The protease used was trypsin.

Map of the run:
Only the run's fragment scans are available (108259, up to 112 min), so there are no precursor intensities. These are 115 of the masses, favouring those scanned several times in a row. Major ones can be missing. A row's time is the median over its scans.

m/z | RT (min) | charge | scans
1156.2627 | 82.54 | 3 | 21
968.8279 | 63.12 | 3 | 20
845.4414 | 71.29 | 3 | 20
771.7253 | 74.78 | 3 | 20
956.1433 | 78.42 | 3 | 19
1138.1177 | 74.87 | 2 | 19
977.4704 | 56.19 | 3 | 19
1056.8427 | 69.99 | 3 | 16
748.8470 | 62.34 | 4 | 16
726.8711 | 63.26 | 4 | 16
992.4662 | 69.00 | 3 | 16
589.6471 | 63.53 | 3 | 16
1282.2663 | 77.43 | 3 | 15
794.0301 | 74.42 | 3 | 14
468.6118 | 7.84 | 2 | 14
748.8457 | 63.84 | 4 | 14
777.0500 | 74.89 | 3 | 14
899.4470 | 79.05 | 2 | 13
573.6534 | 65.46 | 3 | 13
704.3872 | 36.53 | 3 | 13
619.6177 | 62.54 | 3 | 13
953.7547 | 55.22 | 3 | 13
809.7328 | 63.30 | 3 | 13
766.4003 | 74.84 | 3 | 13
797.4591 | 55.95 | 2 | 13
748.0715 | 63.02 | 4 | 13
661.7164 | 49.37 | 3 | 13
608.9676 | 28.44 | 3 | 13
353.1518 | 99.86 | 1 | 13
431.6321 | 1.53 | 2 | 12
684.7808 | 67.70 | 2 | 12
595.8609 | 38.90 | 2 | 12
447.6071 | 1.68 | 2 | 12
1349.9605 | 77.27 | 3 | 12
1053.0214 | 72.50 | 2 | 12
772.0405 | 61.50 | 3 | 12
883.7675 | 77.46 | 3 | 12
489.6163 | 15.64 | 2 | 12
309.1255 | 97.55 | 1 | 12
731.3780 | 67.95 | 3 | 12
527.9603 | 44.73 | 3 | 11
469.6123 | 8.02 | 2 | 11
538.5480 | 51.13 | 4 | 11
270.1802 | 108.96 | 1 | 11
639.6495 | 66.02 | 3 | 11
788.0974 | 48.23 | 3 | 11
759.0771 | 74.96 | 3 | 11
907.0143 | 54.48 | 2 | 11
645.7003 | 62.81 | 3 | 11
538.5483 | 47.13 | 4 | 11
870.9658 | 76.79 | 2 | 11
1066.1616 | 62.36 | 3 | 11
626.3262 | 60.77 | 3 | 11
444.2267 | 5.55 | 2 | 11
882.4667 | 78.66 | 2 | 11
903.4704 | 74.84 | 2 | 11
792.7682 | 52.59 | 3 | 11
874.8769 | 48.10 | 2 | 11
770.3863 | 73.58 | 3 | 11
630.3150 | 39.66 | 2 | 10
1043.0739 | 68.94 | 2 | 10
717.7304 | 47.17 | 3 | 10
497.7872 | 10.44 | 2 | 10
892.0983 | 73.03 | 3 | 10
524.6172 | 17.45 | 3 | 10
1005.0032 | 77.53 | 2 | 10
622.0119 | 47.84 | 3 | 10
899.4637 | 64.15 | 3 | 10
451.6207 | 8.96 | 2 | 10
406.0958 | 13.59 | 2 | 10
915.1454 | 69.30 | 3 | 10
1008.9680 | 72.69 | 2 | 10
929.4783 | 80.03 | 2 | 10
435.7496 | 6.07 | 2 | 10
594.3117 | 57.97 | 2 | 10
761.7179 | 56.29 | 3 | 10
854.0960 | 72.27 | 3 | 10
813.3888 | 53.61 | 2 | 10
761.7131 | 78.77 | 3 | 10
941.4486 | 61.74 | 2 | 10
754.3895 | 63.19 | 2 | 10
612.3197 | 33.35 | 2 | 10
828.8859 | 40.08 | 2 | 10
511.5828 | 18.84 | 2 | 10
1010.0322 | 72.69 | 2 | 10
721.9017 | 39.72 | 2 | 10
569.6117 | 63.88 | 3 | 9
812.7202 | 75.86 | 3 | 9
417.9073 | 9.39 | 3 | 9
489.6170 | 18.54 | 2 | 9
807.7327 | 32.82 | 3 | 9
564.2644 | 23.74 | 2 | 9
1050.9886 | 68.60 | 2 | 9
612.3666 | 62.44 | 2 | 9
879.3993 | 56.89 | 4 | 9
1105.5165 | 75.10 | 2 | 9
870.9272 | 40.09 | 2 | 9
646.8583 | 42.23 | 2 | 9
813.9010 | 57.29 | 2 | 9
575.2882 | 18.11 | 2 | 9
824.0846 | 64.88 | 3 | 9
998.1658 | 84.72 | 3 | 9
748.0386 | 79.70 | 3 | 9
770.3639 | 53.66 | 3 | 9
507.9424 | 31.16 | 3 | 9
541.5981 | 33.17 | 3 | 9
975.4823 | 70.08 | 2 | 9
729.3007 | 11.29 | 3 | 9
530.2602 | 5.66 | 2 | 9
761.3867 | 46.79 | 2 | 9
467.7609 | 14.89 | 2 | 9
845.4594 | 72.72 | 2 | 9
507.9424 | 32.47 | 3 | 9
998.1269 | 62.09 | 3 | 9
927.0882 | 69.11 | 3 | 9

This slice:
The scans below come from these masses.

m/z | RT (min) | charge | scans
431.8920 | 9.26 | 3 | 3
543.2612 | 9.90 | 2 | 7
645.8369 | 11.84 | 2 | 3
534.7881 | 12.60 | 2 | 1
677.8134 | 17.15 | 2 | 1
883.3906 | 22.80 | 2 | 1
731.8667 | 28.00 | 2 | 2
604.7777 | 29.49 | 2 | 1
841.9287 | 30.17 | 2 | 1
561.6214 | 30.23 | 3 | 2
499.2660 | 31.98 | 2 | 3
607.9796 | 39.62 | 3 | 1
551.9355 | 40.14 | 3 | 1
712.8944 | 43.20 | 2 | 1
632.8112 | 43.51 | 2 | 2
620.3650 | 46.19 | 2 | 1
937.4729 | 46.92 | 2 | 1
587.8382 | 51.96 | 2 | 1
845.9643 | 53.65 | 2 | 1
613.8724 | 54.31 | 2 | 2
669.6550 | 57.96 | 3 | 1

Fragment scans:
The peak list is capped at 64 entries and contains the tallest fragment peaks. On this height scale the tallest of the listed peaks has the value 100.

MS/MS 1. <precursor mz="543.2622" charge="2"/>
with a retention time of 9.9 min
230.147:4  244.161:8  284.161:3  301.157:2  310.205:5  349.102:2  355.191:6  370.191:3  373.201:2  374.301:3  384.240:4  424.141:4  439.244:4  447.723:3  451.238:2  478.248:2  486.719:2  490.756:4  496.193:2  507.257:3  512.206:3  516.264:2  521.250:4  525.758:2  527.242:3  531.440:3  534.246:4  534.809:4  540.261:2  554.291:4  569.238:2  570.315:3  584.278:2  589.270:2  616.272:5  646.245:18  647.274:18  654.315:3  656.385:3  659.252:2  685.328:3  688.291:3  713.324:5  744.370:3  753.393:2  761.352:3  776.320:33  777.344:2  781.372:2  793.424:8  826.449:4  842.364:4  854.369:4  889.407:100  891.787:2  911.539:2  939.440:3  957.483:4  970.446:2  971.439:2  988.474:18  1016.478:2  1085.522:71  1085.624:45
Sequences that fit:
* PVLENC(cam)EPK, 0.99
Marked peaks: 244.161 is y2, 310.205 is b3, 355.191 is y3-H2O, 373.201 is y3, 439.244 is b4, 647.274 is y5, 685.328 is a6, 713.324 is b6, 776.320 is y6, 842.364 is b7, 889.407 is y7, 939.440 is b8, 970.446 is y8-H2O, 971.439 is y8-NH3, 988.474 is y8, 1085.522 is parent

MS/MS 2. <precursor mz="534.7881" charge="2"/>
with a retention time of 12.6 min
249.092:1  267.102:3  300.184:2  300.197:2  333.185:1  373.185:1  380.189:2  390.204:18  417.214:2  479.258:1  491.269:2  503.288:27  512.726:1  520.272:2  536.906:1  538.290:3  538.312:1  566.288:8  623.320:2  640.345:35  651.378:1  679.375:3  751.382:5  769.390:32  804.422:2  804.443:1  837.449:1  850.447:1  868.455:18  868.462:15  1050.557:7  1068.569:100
Sequences that fit:
* SLVEHLGTGR, 0.99
Marked peaks: 300.197 is b3, 333.185 is y3, 373.185 is y4-NH3, 380.189 is EHL internal, 390.204 is y4, 479.258 is LVEH internal, 491.269 is y9 2+, 503.288 is y5, 538.290 is a5, 566.288 is b5, 623.320 is y6-NH3, 640.345 is y6, 651.378 is a6, 679.375 is b6, 751.382 is y7-H2O, 769.390 is y7, 837.449 is b8, 850.447 is y8-H2O, 868.462 is y8, 1068.569 is parent

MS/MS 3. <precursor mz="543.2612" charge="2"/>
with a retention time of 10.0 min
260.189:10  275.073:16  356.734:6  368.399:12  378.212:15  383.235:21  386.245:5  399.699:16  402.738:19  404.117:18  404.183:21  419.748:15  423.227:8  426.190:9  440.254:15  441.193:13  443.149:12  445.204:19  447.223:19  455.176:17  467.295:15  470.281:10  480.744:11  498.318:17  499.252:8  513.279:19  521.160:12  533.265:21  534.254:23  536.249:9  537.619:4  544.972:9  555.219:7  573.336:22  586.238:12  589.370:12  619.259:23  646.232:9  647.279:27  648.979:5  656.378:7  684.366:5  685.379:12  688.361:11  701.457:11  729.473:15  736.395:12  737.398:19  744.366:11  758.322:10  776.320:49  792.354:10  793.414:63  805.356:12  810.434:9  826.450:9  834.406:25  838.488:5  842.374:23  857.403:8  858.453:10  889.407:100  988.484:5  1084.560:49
The same precursor as scan 1 and at about the same time. Shared peaks include that scan's b7, y5, y6, y7 and y8.
Sequences that fit:
* PVLENC(cam)EPK, 0.98
Marked peaks: 445.204 is y7 2+, 534.254 is parent-H2O 2+, 647.279 is y5, 758.322 is y6-H2O, 776.320 is y6, 842.374 is b7, 889.407 is y7, 988.484 is y8

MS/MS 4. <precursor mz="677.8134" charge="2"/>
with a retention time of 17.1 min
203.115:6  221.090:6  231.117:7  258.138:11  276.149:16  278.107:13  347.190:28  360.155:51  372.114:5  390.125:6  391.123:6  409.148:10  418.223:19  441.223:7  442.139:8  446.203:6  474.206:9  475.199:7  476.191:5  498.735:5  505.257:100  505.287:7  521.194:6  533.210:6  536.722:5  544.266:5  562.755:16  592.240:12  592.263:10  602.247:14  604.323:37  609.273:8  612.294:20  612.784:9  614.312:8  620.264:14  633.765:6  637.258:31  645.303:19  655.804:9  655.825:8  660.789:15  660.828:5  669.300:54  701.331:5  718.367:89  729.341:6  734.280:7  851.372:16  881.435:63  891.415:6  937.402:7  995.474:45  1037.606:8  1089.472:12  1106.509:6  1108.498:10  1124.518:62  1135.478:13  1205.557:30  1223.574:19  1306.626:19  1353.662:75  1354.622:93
Sequences that fit:
* MVENYNVSAAEK, 0.99
Marked peaks: 231.117 is b2, 258.138 is y2-H2O, 276.149 is y2, 347.190 is y3, 360.155 is b3, 418.223 is y4, 441.223 is y8 2+, 446.203 is a4, 474.206 is b4, 505.257 is y5, 521.194 is ENYN internal, 562.755 is y10 2+, 604.323 is y6, 612.294 is y11 2+, 637.258 is b5, 669.300 is parent-NH3 2+, 701.331 is y7-NH3, 718.367 is y7, 734.280 is b6-NH3, 881.435 is y8, 937.402 is b8, 995.474 is y9, 1106.509 is y10-H2O, 1124.518 is y10, 1205.557 is y11-H2O, 1223.574 is y11, 1354.622 is parent

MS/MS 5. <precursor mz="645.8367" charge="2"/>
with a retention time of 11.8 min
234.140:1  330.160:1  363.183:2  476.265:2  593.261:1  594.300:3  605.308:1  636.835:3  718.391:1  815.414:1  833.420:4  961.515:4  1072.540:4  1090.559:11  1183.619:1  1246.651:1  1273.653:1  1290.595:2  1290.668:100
Sequences that fit:
* TVEKDIEIESK, 0.99
Marked peaks: 234.140 is y2, 330.160 is b3, 363.183 is y3, 476.265 is y4, 605.308 is y5, 636.835 is parent-H2O 2+, 718.391 is y6, 815.414 is b7, 833.420 is y7, 961.515 is y8, 1072.540 is y9-H2O, 1090.559 is y9, 1290.668 is parent

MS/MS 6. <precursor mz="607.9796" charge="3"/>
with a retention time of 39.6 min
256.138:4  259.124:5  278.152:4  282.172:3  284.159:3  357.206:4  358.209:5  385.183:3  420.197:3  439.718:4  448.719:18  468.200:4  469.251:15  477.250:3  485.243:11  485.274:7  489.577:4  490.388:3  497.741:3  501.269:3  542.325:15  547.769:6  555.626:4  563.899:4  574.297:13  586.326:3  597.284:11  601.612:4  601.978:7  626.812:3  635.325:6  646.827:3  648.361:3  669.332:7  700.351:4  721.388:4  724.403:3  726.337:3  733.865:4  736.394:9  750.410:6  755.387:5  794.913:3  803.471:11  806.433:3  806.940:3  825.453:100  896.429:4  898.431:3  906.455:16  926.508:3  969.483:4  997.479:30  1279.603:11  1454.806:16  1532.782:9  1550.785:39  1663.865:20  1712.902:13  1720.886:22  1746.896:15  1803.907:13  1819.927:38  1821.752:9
Sequences that fit:
* TGIGRPGPC(cam)TPWGKPALG, 0.99
Marked peaks: 357.206 is y4, 385.183 is TPW internal, 439.718 is b9-H2O 2+, 448.719 is b9 2+, 469.251 is PWGK internal, 485.274 is b5, 542.325 is y6, 547.769 is b11 2+, 574.297 is y17 3+, 601.978 is parent-H2O 3+, 669.332 is b13 2+, 736.394 is b8, 825.453 is y8, 896.429 is b9, 926.508 is y9, 969.483 is a10, 997.479 is b10, 1532.782 is y15-H2O, 1550.785 is y15, 1663.865 is y16, 1720.886 is y17, 1746.896 is b17

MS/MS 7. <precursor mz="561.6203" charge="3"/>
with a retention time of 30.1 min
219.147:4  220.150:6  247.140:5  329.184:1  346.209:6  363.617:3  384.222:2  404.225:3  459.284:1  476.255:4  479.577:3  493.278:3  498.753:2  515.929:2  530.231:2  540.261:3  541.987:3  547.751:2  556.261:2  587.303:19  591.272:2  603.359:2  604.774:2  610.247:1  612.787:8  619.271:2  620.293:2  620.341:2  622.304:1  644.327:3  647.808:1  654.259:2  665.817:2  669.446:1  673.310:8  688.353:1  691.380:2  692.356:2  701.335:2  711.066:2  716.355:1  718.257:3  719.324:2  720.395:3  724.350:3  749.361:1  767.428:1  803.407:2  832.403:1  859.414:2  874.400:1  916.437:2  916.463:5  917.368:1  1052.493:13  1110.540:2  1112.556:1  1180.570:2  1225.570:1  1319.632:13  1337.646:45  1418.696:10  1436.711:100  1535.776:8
Sequences that fit:
* FVVLNGHGGNTPSIDR, 0.99
Marked peaks: 219.147 is a2, 247.140 is b2, 346.209 is b3, 384.222 is VLNG internal, 459.284 is b4, 479.577 is y14 3+, 540.261 is b11-NH3 2+, 587.303 is y5, 612.787 is y12 2+, 688.353 is y6, 767.428 is b7, 859.414 is y8, 916.437 is y9, 1110.540 is y11, 1319.632 is y13-H2O, 1337.646 is y13, 1418.696 is y14-H2O, 1436.711 is y14, 1535.776 is y15

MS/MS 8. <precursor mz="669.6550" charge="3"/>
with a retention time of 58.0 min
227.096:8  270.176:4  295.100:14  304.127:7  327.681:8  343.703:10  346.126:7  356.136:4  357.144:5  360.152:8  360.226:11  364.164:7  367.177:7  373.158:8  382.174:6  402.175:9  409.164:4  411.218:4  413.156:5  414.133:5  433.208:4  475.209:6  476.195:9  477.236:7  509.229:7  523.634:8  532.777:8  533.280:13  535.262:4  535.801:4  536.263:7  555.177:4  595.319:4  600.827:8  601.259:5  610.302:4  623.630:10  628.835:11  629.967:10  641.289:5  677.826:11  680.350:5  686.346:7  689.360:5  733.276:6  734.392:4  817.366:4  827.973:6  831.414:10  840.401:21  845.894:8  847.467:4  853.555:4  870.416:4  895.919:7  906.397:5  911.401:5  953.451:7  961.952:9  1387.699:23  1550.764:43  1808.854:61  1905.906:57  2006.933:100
Sequences that fit:
* TPEEYMGEVIGDLNQRR, 0.99
Marked peaks: 343.703 is y5 2+, 535.801 is y9 2+, 628.835 is y11 2+, 733.276 is b6-H2O, 840.401 is y14 2+, 895.919 is y15-H2O 2+, 953.451 is y16 2+, 1387.699 is y12, 1550.764 is y13, 1808.854 is y15, 1905.906 is y16, 2006.933 is parent

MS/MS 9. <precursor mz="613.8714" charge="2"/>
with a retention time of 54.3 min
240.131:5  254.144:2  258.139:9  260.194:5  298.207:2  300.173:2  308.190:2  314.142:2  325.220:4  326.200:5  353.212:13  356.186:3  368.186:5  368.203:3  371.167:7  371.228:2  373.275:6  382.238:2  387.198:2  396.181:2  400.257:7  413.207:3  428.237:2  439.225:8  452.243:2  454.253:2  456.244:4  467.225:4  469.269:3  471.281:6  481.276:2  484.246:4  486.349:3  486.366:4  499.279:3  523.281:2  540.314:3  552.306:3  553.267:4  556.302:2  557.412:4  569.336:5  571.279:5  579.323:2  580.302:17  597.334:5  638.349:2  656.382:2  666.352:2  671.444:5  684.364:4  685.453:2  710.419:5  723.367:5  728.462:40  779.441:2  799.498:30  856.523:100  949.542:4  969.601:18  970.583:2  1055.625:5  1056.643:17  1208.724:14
Sequences that fit:
* GISLGAGNAILIK, 0.99
Marked peaks: 240.131 is b3-H2O, 260.194 is y2, 314.142 is AGNA internal, 353.212 is b4-H2O, 371.228 is b4, 373.275 is y3, 400.257 is y8 2+, 481.276 is b6-H2O, 486.366 is y4, 499.279 is b6, 556.302 is b7, 557.412 is y5, 671.444 is y6, 723.367 is b9-H2O, 728.462 is y7, 799.498 is y8, 856.523 is y9, 949.542 is b11-H2O, 969.601 is y10, 1056.643 is y11

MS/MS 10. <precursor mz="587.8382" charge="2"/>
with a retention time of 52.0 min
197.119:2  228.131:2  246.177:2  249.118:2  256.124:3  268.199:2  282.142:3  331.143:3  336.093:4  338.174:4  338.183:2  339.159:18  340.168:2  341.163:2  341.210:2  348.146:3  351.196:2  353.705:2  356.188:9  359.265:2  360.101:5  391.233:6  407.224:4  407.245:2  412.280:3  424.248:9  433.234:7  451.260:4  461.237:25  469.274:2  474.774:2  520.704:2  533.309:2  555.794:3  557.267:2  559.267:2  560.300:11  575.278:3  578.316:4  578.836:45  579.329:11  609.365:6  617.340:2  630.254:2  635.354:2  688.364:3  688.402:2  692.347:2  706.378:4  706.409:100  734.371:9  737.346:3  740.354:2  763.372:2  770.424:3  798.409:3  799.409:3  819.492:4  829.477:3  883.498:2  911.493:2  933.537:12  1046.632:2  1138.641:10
Sequences that fit:
* (carb)-VVNIPSYLVK, 0.85
* anything else, 0.15
Marked peaks: 228.131 is NI internal, 246.177 is y2, 338.183 is b3-H2O, 339.159 is b3-NH3, 353.705 is y6 2+, 356.188 is b3, 359.265 is y3, 451.260 is b4-H2O, 461.237 is IPSY internal, 469.274 is b4, 560.300 is PSYLV internal, 578.836 is parent-H2O 2+, 579.329 is parent-NH3 2+, 609.365 is y5, 635.354 is b6-H2O, 688.402 is y6-H2O, 706.409 is y6, 798.409 is b7-H2O, 799.409 is b7-NH3, 819.492 is y7, 911.493 is b8-H2O, 933.537 is y8

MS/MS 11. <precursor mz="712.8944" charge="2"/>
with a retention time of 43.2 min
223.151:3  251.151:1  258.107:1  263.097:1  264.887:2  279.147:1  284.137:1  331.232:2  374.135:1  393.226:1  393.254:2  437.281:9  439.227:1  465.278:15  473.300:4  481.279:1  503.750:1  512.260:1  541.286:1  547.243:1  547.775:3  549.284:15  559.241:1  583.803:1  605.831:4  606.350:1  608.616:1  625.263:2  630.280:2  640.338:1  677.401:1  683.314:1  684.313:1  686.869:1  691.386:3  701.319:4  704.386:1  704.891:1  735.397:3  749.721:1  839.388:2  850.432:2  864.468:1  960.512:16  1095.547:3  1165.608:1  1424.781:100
Sequences that fit:
* TLLHPQFDAAALK, 0.99
Marked peaks: 258.107 is DAA internal, 331.232 is y3, 437.281 is a4, 465.278 is b4, 473.300 is y5, 503.750 is b9-NH3 2+, 512.260 is b9 2+, 547.775 is b10 2+, 549.284 is y10 2+, 605.831 is y11 2+, 630.280 is PQFDAA internal, 704.386 is parent-NH3 2+, 704.891 is parent-NH3 2+ isotope, 735.397 is y7, 960.512 is y9, 1165.608 is b11, 1424.781 is parent

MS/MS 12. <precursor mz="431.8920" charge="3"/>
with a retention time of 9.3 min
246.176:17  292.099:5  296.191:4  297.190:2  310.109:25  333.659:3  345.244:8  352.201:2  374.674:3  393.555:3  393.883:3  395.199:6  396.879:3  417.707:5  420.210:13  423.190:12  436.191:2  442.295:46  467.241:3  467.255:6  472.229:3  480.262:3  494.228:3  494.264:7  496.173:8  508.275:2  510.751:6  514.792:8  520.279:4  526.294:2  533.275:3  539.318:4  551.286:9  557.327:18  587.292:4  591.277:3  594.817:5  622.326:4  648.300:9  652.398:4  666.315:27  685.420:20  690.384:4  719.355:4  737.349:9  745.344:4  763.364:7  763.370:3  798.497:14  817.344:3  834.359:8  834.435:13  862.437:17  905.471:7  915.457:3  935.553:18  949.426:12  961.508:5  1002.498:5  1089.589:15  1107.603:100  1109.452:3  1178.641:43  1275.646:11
Sequences that fit:
* DAGDHIKDPVVK, 0.99
Marked peaks: 246.176 is y2, 296.191 is PVV internal, 310.109 is GDH internal, 345.244 is y3, 442.295 is y4, 494.264 is DHIK internal, 496.173 is b5, 539.318 is y5-H2O, 557.327 is y5, 685.420 is y6, 737.349 is b7, 798.497 is y7, 834.359 is b8-H2O, 935.553 is y8, 949.426 is b9, 1089.589 is y10-H2O, 1107.603 is y10, 1178.641 is y11

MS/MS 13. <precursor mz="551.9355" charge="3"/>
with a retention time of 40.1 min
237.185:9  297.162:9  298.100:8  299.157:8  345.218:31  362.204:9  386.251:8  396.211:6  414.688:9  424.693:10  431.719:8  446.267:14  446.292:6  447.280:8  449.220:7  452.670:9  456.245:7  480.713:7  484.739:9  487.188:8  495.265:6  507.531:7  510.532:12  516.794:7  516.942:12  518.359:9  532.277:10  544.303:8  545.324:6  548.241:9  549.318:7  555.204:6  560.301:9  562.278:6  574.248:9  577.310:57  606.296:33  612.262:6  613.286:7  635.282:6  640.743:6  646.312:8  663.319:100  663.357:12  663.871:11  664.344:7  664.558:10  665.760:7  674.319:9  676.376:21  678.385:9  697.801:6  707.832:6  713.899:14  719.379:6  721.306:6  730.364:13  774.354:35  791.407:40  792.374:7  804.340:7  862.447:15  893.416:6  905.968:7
Sequences that fit:
* KWYVVDAEGC(cam)TLGR, 0.99
Marked peaks: 345.218 is y3, 362.204 is YVV internal, 396.211 is b6 2+, 431.719 is b7 2+, 446.267 is y4, 480.713 is y9-H2O 2+, 549.318 is a4, 577.310 is b4, 606.296 is y5, 663.319 is y6, 676.376 is b5, 774.354 is y7-H2O, 791.407 is b6, 792.374 is y7, 862.447 is b7

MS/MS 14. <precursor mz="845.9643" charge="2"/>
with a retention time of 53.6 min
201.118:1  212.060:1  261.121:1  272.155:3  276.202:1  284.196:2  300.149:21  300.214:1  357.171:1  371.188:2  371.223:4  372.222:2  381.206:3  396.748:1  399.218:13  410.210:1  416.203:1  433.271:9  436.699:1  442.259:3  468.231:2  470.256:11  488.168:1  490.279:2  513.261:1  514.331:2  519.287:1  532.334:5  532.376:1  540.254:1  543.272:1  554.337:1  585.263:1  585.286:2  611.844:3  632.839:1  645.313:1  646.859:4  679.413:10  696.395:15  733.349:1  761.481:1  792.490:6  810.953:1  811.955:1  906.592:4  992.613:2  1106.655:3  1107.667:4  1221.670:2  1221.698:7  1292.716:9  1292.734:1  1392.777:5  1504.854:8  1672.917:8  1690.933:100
Sequences that fit:
* ADIVADGGSILFVGTKK, 0.99
Marked peaks: 272.155 is a3, 284.196 is IVA internal, 300.149 is b3, 371.223 is a4, 381.206 is b4-H2O, 399.218 is b4, 433.271 is y4, 442.259 is a5, 470.256 is b5, 514.331 is y5-H2O, 532.334 is y5, 585.286 is b6, 646.859 is y13 2+, 679.413 is y6, 696.395 is y14 2+, 792.490 is y7, 992.613 is y9, 1106.655 is y11, 1107.667 is y11 isotope, 1221.670 is y12, 1292.716 is y13, 1504.854 is y15, 1690.933 is parent

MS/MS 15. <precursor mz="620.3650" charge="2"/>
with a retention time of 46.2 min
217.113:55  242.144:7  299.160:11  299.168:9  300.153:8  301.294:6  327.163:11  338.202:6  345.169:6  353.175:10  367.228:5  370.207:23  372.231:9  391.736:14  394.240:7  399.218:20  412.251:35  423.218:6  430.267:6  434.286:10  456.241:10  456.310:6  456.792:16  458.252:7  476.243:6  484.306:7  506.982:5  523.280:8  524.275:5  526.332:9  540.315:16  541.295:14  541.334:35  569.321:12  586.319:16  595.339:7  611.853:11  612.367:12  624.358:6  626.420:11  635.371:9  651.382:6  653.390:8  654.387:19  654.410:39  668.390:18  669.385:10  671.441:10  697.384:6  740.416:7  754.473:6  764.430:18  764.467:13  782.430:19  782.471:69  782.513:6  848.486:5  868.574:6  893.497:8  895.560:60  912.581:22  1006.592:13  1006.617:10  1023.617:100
Sequences that fit:
* LKELGLQLQPT, 0.99
Marked peaks: 217.113 is y2, 299.168 is GLQ internal, 300.153 is ELG internal, 327.163 is y3-H2O, 345.169 is y3, 370.207 is QLQ internal, 391.736 is b7 2+, 412.251 is LGLQ internal, 458.252 is y4, 484.306 is b4, 541.334 is b5, 586.319 is y5, 611.853 is parent-NH3 2+, 626.420 is a6, 654.410 is b6, 754.473 is a7, 764.467 is b7-H2O, 782.471 is b7, 895.560 is b8, 1006.592 is b9-NH3, 1023.617 is b9

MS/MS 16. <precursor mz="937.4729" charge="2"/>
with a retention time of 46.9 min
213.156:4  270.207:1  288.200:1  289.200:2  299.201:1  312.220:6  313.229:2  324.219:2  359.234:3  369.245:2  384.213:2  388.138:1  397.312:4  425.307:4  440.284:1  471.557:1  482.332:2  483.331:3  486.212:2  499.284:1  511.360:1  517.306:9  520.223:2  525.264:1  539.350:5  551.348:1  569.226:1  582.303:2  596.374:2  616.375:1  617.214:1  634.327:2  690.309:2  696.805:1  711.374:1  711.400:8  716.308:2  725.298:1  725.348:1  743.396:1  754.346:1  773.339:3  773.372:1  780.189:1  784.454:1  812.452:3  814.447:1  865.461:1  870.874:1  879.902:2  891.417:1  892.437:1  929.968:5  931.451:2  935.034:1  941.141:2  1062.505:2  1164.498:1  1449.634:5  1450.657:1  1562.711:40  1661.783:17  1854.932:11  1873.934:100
Sequences that fit:
* VVIIGGGDTGNDC(cam)VGTAIR, 0.90
* VIVIGGGDTGNDC(cam)VGTAIR, 0.05
Marked peaks for the leading candidate: 288.200 is y2, 312.220 is b3, 359.234 is y3, 397.312 is a4, 425.307 is b4, 482.332 is b5, 511.360 is a6, 517.306 is y5, 539.350 is b6, 596.374 is b7, 616.375 is y6, 696.805 is y14 2+, 711.400 is b8, 716.308 is y15-H2O 2+, 773.339 is y16-NH3 2+, 784.454 is a9, 812.452 is b9, 891.417 is y8, 1062.505 is y10, 1449.634 is y15, 1562.711 is y16, 1873.934 is parent

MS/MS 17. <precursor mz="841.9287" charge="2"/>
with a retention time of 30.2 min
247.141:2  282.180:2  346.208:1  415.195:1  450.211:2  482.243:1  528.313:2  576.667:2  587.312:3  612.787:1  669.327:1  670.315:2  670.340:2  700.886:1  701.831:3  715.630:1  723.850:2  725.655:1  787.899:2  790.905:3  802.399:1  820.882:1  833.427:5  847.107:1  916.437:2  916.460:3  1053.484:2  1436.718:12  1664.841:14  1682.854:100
The same neutral mass as scan 7, at another charge and at about the same time. Recurring here: scan 7's b2, b3, y5, y9, y12 2+ and y14.
Sequences that fit:
* FVVLNGHGGNTPSIDR, 0.90
Marked peaks: 247.141 is b2, 346.208 is b3, 450.211 is y9-NH3 2+, 587.312 is y5, 612.787 is y12 2+, 669.327 is y13 2+, 670.340 is y6-H2O, 802.399 is y7, 833.427 is parent-NH3 2+, 916.437 is y9, 1053.484 is y10, 1436.718 is y14, 1682.854 is parent

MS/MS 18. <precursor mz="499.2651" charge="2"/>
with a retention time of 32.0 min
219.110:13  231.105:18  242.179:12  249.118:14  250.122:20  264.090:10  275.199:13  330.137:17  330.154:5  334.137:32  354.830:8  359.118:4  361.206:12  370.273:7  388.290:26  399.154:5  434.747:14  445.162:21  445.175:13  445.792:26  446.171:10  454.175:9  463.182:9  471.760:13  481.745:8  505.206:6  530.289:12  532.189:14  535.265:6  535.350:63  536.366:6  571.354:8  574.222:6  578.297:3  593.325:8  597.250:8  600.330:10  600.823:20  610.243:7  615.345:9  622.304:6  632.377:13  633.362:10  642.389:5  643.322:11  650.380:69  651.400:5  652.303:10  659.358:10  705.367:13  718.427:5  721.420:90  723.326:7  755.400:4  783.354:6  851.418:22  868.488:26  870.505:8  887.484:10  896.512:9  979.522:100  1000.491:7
Sequences that fit: not identified

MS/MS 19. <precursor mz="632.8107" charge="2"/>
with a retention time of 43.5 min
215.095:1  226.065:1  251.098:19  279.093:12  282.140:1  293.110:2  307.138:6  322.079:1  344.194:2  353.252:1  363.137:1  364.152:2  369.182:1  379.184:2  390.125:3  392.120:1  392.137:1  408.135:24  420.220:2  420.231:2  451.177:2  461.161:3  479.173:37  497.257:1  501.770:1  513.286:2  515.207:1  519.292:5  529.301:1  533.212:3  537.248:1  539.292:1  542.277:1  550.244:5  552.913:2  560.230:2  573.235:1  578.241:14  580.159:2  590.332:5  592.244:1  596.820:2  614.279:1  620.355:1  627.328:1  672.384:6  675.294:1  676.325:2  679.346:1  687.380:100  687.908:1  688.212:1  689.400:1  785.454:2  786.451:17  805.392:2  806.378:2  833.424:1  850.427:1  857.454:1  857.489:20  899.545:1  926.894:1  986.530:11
Sequences that fit:
* DYEAVPAVLC(cam)K, 0.99
Marked peaks: 251.098 is a2, 279.093 is b2, 293.110 is YE internal, 307.138 is y2, 344.194 is y6 2+, 390.125 is b3-H2O, 408.135 is b3, 420.231 is y3, 451.177 is a4, 461.161 is b4-H2O, 479.173 is b4, 519.292 is y4, 550.244 is a5, 560.230 is b5-H2O, 578.241 is b5, 590.332 is y5, 675.294 is b6, 687.380 is y6, 786.451 is y7, 857.489 is y8, 986.530 is y9

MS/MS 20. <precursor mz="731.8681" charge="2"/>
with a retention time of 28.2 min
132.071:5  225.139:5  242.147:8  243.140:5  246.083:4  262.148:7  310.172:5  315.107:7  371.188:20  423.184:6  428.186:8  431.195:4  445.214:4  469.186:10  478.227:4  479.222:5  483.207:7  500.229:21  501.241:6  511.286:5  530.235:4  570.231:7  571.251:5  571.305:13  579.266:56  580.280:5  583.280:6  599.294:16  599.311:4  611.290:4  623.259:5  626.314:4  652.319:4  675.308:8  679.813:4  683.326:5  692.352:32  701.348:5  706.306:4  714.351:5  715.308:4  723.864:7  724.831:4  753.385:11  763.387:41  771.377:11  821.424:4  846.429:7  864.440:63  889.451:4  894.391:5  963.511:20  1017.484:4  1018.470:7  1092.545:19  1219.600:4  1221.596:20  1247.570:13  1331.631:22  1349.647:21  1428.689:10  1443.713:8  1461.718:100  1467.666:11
Sequences that fit:
* LQEEVTAITTDSR, 0.99
Marked peaks: 242.147 is b2, 262.148 is y2, 371.188 is b3, 478.227 is y4, 483.207 is b4-NH3, 500.229 is b4, 571.305 is a5, 579.266 is y5, 599.311 is b5, 611.290 is y11 2+, 683.326 is b6-NH3, 692.352 is y6, 753.385 is b7-H2O, 763.387 is y7, 771.377 is b7, 846.429 is y8-H2O, 864.440 is y8, 963.511 is y9, 1092.545 is y10, 1221.596 is y11, 1331.631 is y12-H2O, 1349.647 is y12

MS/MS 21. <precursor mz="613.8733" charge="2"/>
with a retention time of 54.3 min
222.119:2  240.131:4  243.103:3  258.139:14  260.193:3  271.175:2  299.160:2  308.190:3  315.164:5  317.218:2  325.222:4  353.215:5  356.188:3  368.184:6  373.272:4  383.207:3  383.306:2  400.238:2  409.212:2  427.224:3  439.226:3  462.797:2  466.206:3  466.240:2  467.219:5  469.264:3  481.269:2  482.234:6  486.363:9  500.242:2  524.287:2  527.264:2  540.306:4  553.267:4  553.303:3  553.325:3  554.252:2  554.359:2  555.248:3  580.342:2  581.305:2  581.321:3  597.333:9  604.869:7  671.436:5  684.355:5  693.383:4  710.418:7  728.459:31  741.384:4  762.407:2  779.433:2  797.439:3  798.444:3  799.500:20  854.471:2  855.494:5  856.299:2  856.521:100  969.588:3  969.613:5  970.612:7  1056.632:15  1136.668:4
Same precursor as scan 9 and at about the same time. The peaks in common include that scan's y3, y4, y6, y7, y8, y9, y10 and y11.
Sequences that fit:
* GISLGAGNAILIK, 0.99
Marked peaks: 240.131 is b3-H2O, 258.139 is b3, 260.193 is y2, 353.215 is b4-H2O, 356.188 is GNAI internal, 373.272 is y3, 481.269 is b6-H2O, 486.363 is y4, 604.869 is parent-H2O 2+, 671.436 is y6, 728.459 is y7, 741.384 is b9, 799.500 is y8, 854.471 is b10, 856.521 is y9, 969.613 is y10, 1056.632 is y11

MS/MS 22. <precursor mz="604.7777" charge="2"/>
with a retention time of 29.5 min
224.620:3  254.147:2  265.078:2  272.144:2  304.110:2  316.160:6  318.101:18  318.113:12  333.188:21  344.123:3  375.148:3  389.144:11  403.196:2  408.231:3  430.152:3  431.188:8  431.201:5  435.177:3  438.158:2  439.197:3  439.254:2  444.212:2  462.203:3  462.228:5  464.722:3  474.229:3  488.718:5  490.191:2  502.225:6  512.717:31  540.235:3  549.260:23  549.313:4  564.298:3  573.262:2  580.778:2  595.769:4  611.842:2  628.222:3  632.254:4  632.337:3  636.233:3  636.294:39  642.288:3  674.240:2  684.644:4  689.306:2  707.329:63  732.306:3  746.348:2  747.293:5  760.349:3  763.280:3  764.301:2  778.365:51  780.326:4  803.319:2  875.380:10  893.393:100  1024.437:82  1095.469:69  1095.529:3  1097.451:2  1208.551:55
Sequences that fit:
* IAMDAASSEWK, 0.50
* LAMDAASSEWK, 0.50
Marked peaks for the leading candidate: 304.110 is SSE internal, 316.160 is y2-NH3, 333.188 is y2, 375.148 is ASSE internal, 389.144 is AMDA internal, 403.196 is a4, 431.188 is b4, 444.212 is y3-H2O, 462.228 is y3, 490.191 is SSEW internal, 502.225 is b5, 512.717 is y9 2+, 549.260 is y4, 573.262 is b6, 595.769 is parent-H2O 2+, 636.294 is y5, 642.288 is b7-H2O, 707.329 is y6, 760.349 is y7-H2O, 778.365 is y7, 875.380 is y8-H2O, 893.393 is y8, 1024.437 is y9, 1095.469 is y10, 1208.551 is parent

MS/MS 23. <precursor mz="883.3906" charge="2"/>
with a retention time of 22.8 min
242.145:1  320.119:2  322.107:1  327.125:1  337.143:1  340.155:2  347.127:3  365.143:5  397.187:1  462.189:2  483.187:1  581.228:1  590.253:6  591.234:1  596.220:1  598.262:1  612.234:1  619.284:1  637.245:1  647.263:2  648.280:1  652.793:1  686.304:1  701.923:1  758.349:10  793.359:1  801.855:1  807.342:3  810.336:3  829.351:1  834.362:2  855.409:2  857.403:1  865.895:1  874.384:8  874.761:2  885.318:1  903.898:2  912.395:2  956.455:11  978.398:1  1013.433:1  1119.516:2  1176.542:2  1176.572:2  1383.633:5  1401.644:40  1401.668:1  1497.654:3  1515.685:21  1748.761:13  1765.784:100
Sequences that fit:
* YSNPQGYTYSEETVK, 0.99
Marked peaks: 337.143 is a3, 347.127 is b3-H2O, 365.143 is b3, 462.189 is b4, 590.253 is b5, 619.284 is a6, 647.263 is b6, 652.793 is y11 2+, 758.349 is y13 2+, 793.359 is y14-NH3 2+, 801.855 is y14 2+, 810.336 is b7, 855.409 is y7, 874.384 is parent-H2O 2+, 956.455 is y8, 1119.516 is y9, 1176.542 is y10, 1383.633 is y12-H2O, 1401.644 is y12, 1497.654 is y13-H2O, 1515.685 is y13, 1765.784 is parent

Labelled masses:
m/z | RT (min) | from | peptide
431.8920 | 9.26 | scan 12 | DAGDHIKDPVVK
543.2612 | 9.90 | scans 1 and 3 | PVLENC(cam)EPK
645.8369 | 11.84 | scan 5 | TVEKDIEIESK
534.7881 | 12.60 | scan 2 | SLVEHLGTGR
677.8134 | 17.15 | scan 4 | MVENYNVSAAEK
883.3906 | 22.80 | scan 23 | YSNPQGYTYSEETVK
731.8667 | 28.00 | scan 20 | LQEEVTAITTDSR
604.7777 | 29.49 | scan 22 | IAMDAASSEWK (I or L uncertain)
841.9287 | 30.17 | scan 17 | FVVLNGHGGNTPSIDR
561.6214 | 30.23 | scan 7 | FVVLNGHGGNTPSIDR
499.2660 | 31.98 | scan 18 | no label
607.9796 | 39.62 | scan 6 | TGIGRPGPC(cam)TPWGKPALG
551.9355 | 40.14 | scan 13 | KWYVVDAEGC(cam)TLGR
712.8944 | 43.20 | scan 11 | TLLHPQFDAAALK
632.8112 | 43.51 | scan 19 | DYEAVPAVLC(cam)K
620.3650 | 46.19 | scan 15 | LKELGLQLQPT
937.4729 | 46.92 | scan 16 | VVIIGGGDTGNDC(cam)VGTAIR
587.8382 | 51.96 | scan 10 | (carb)-VVNIPSYLVK
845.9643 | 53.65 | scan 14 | ADIVADGGSILFVGTKK
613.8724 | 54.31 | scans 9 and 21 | GISLGAGNAILIK
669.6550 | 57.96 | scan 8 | TPEEYMGEVIGDLNQRR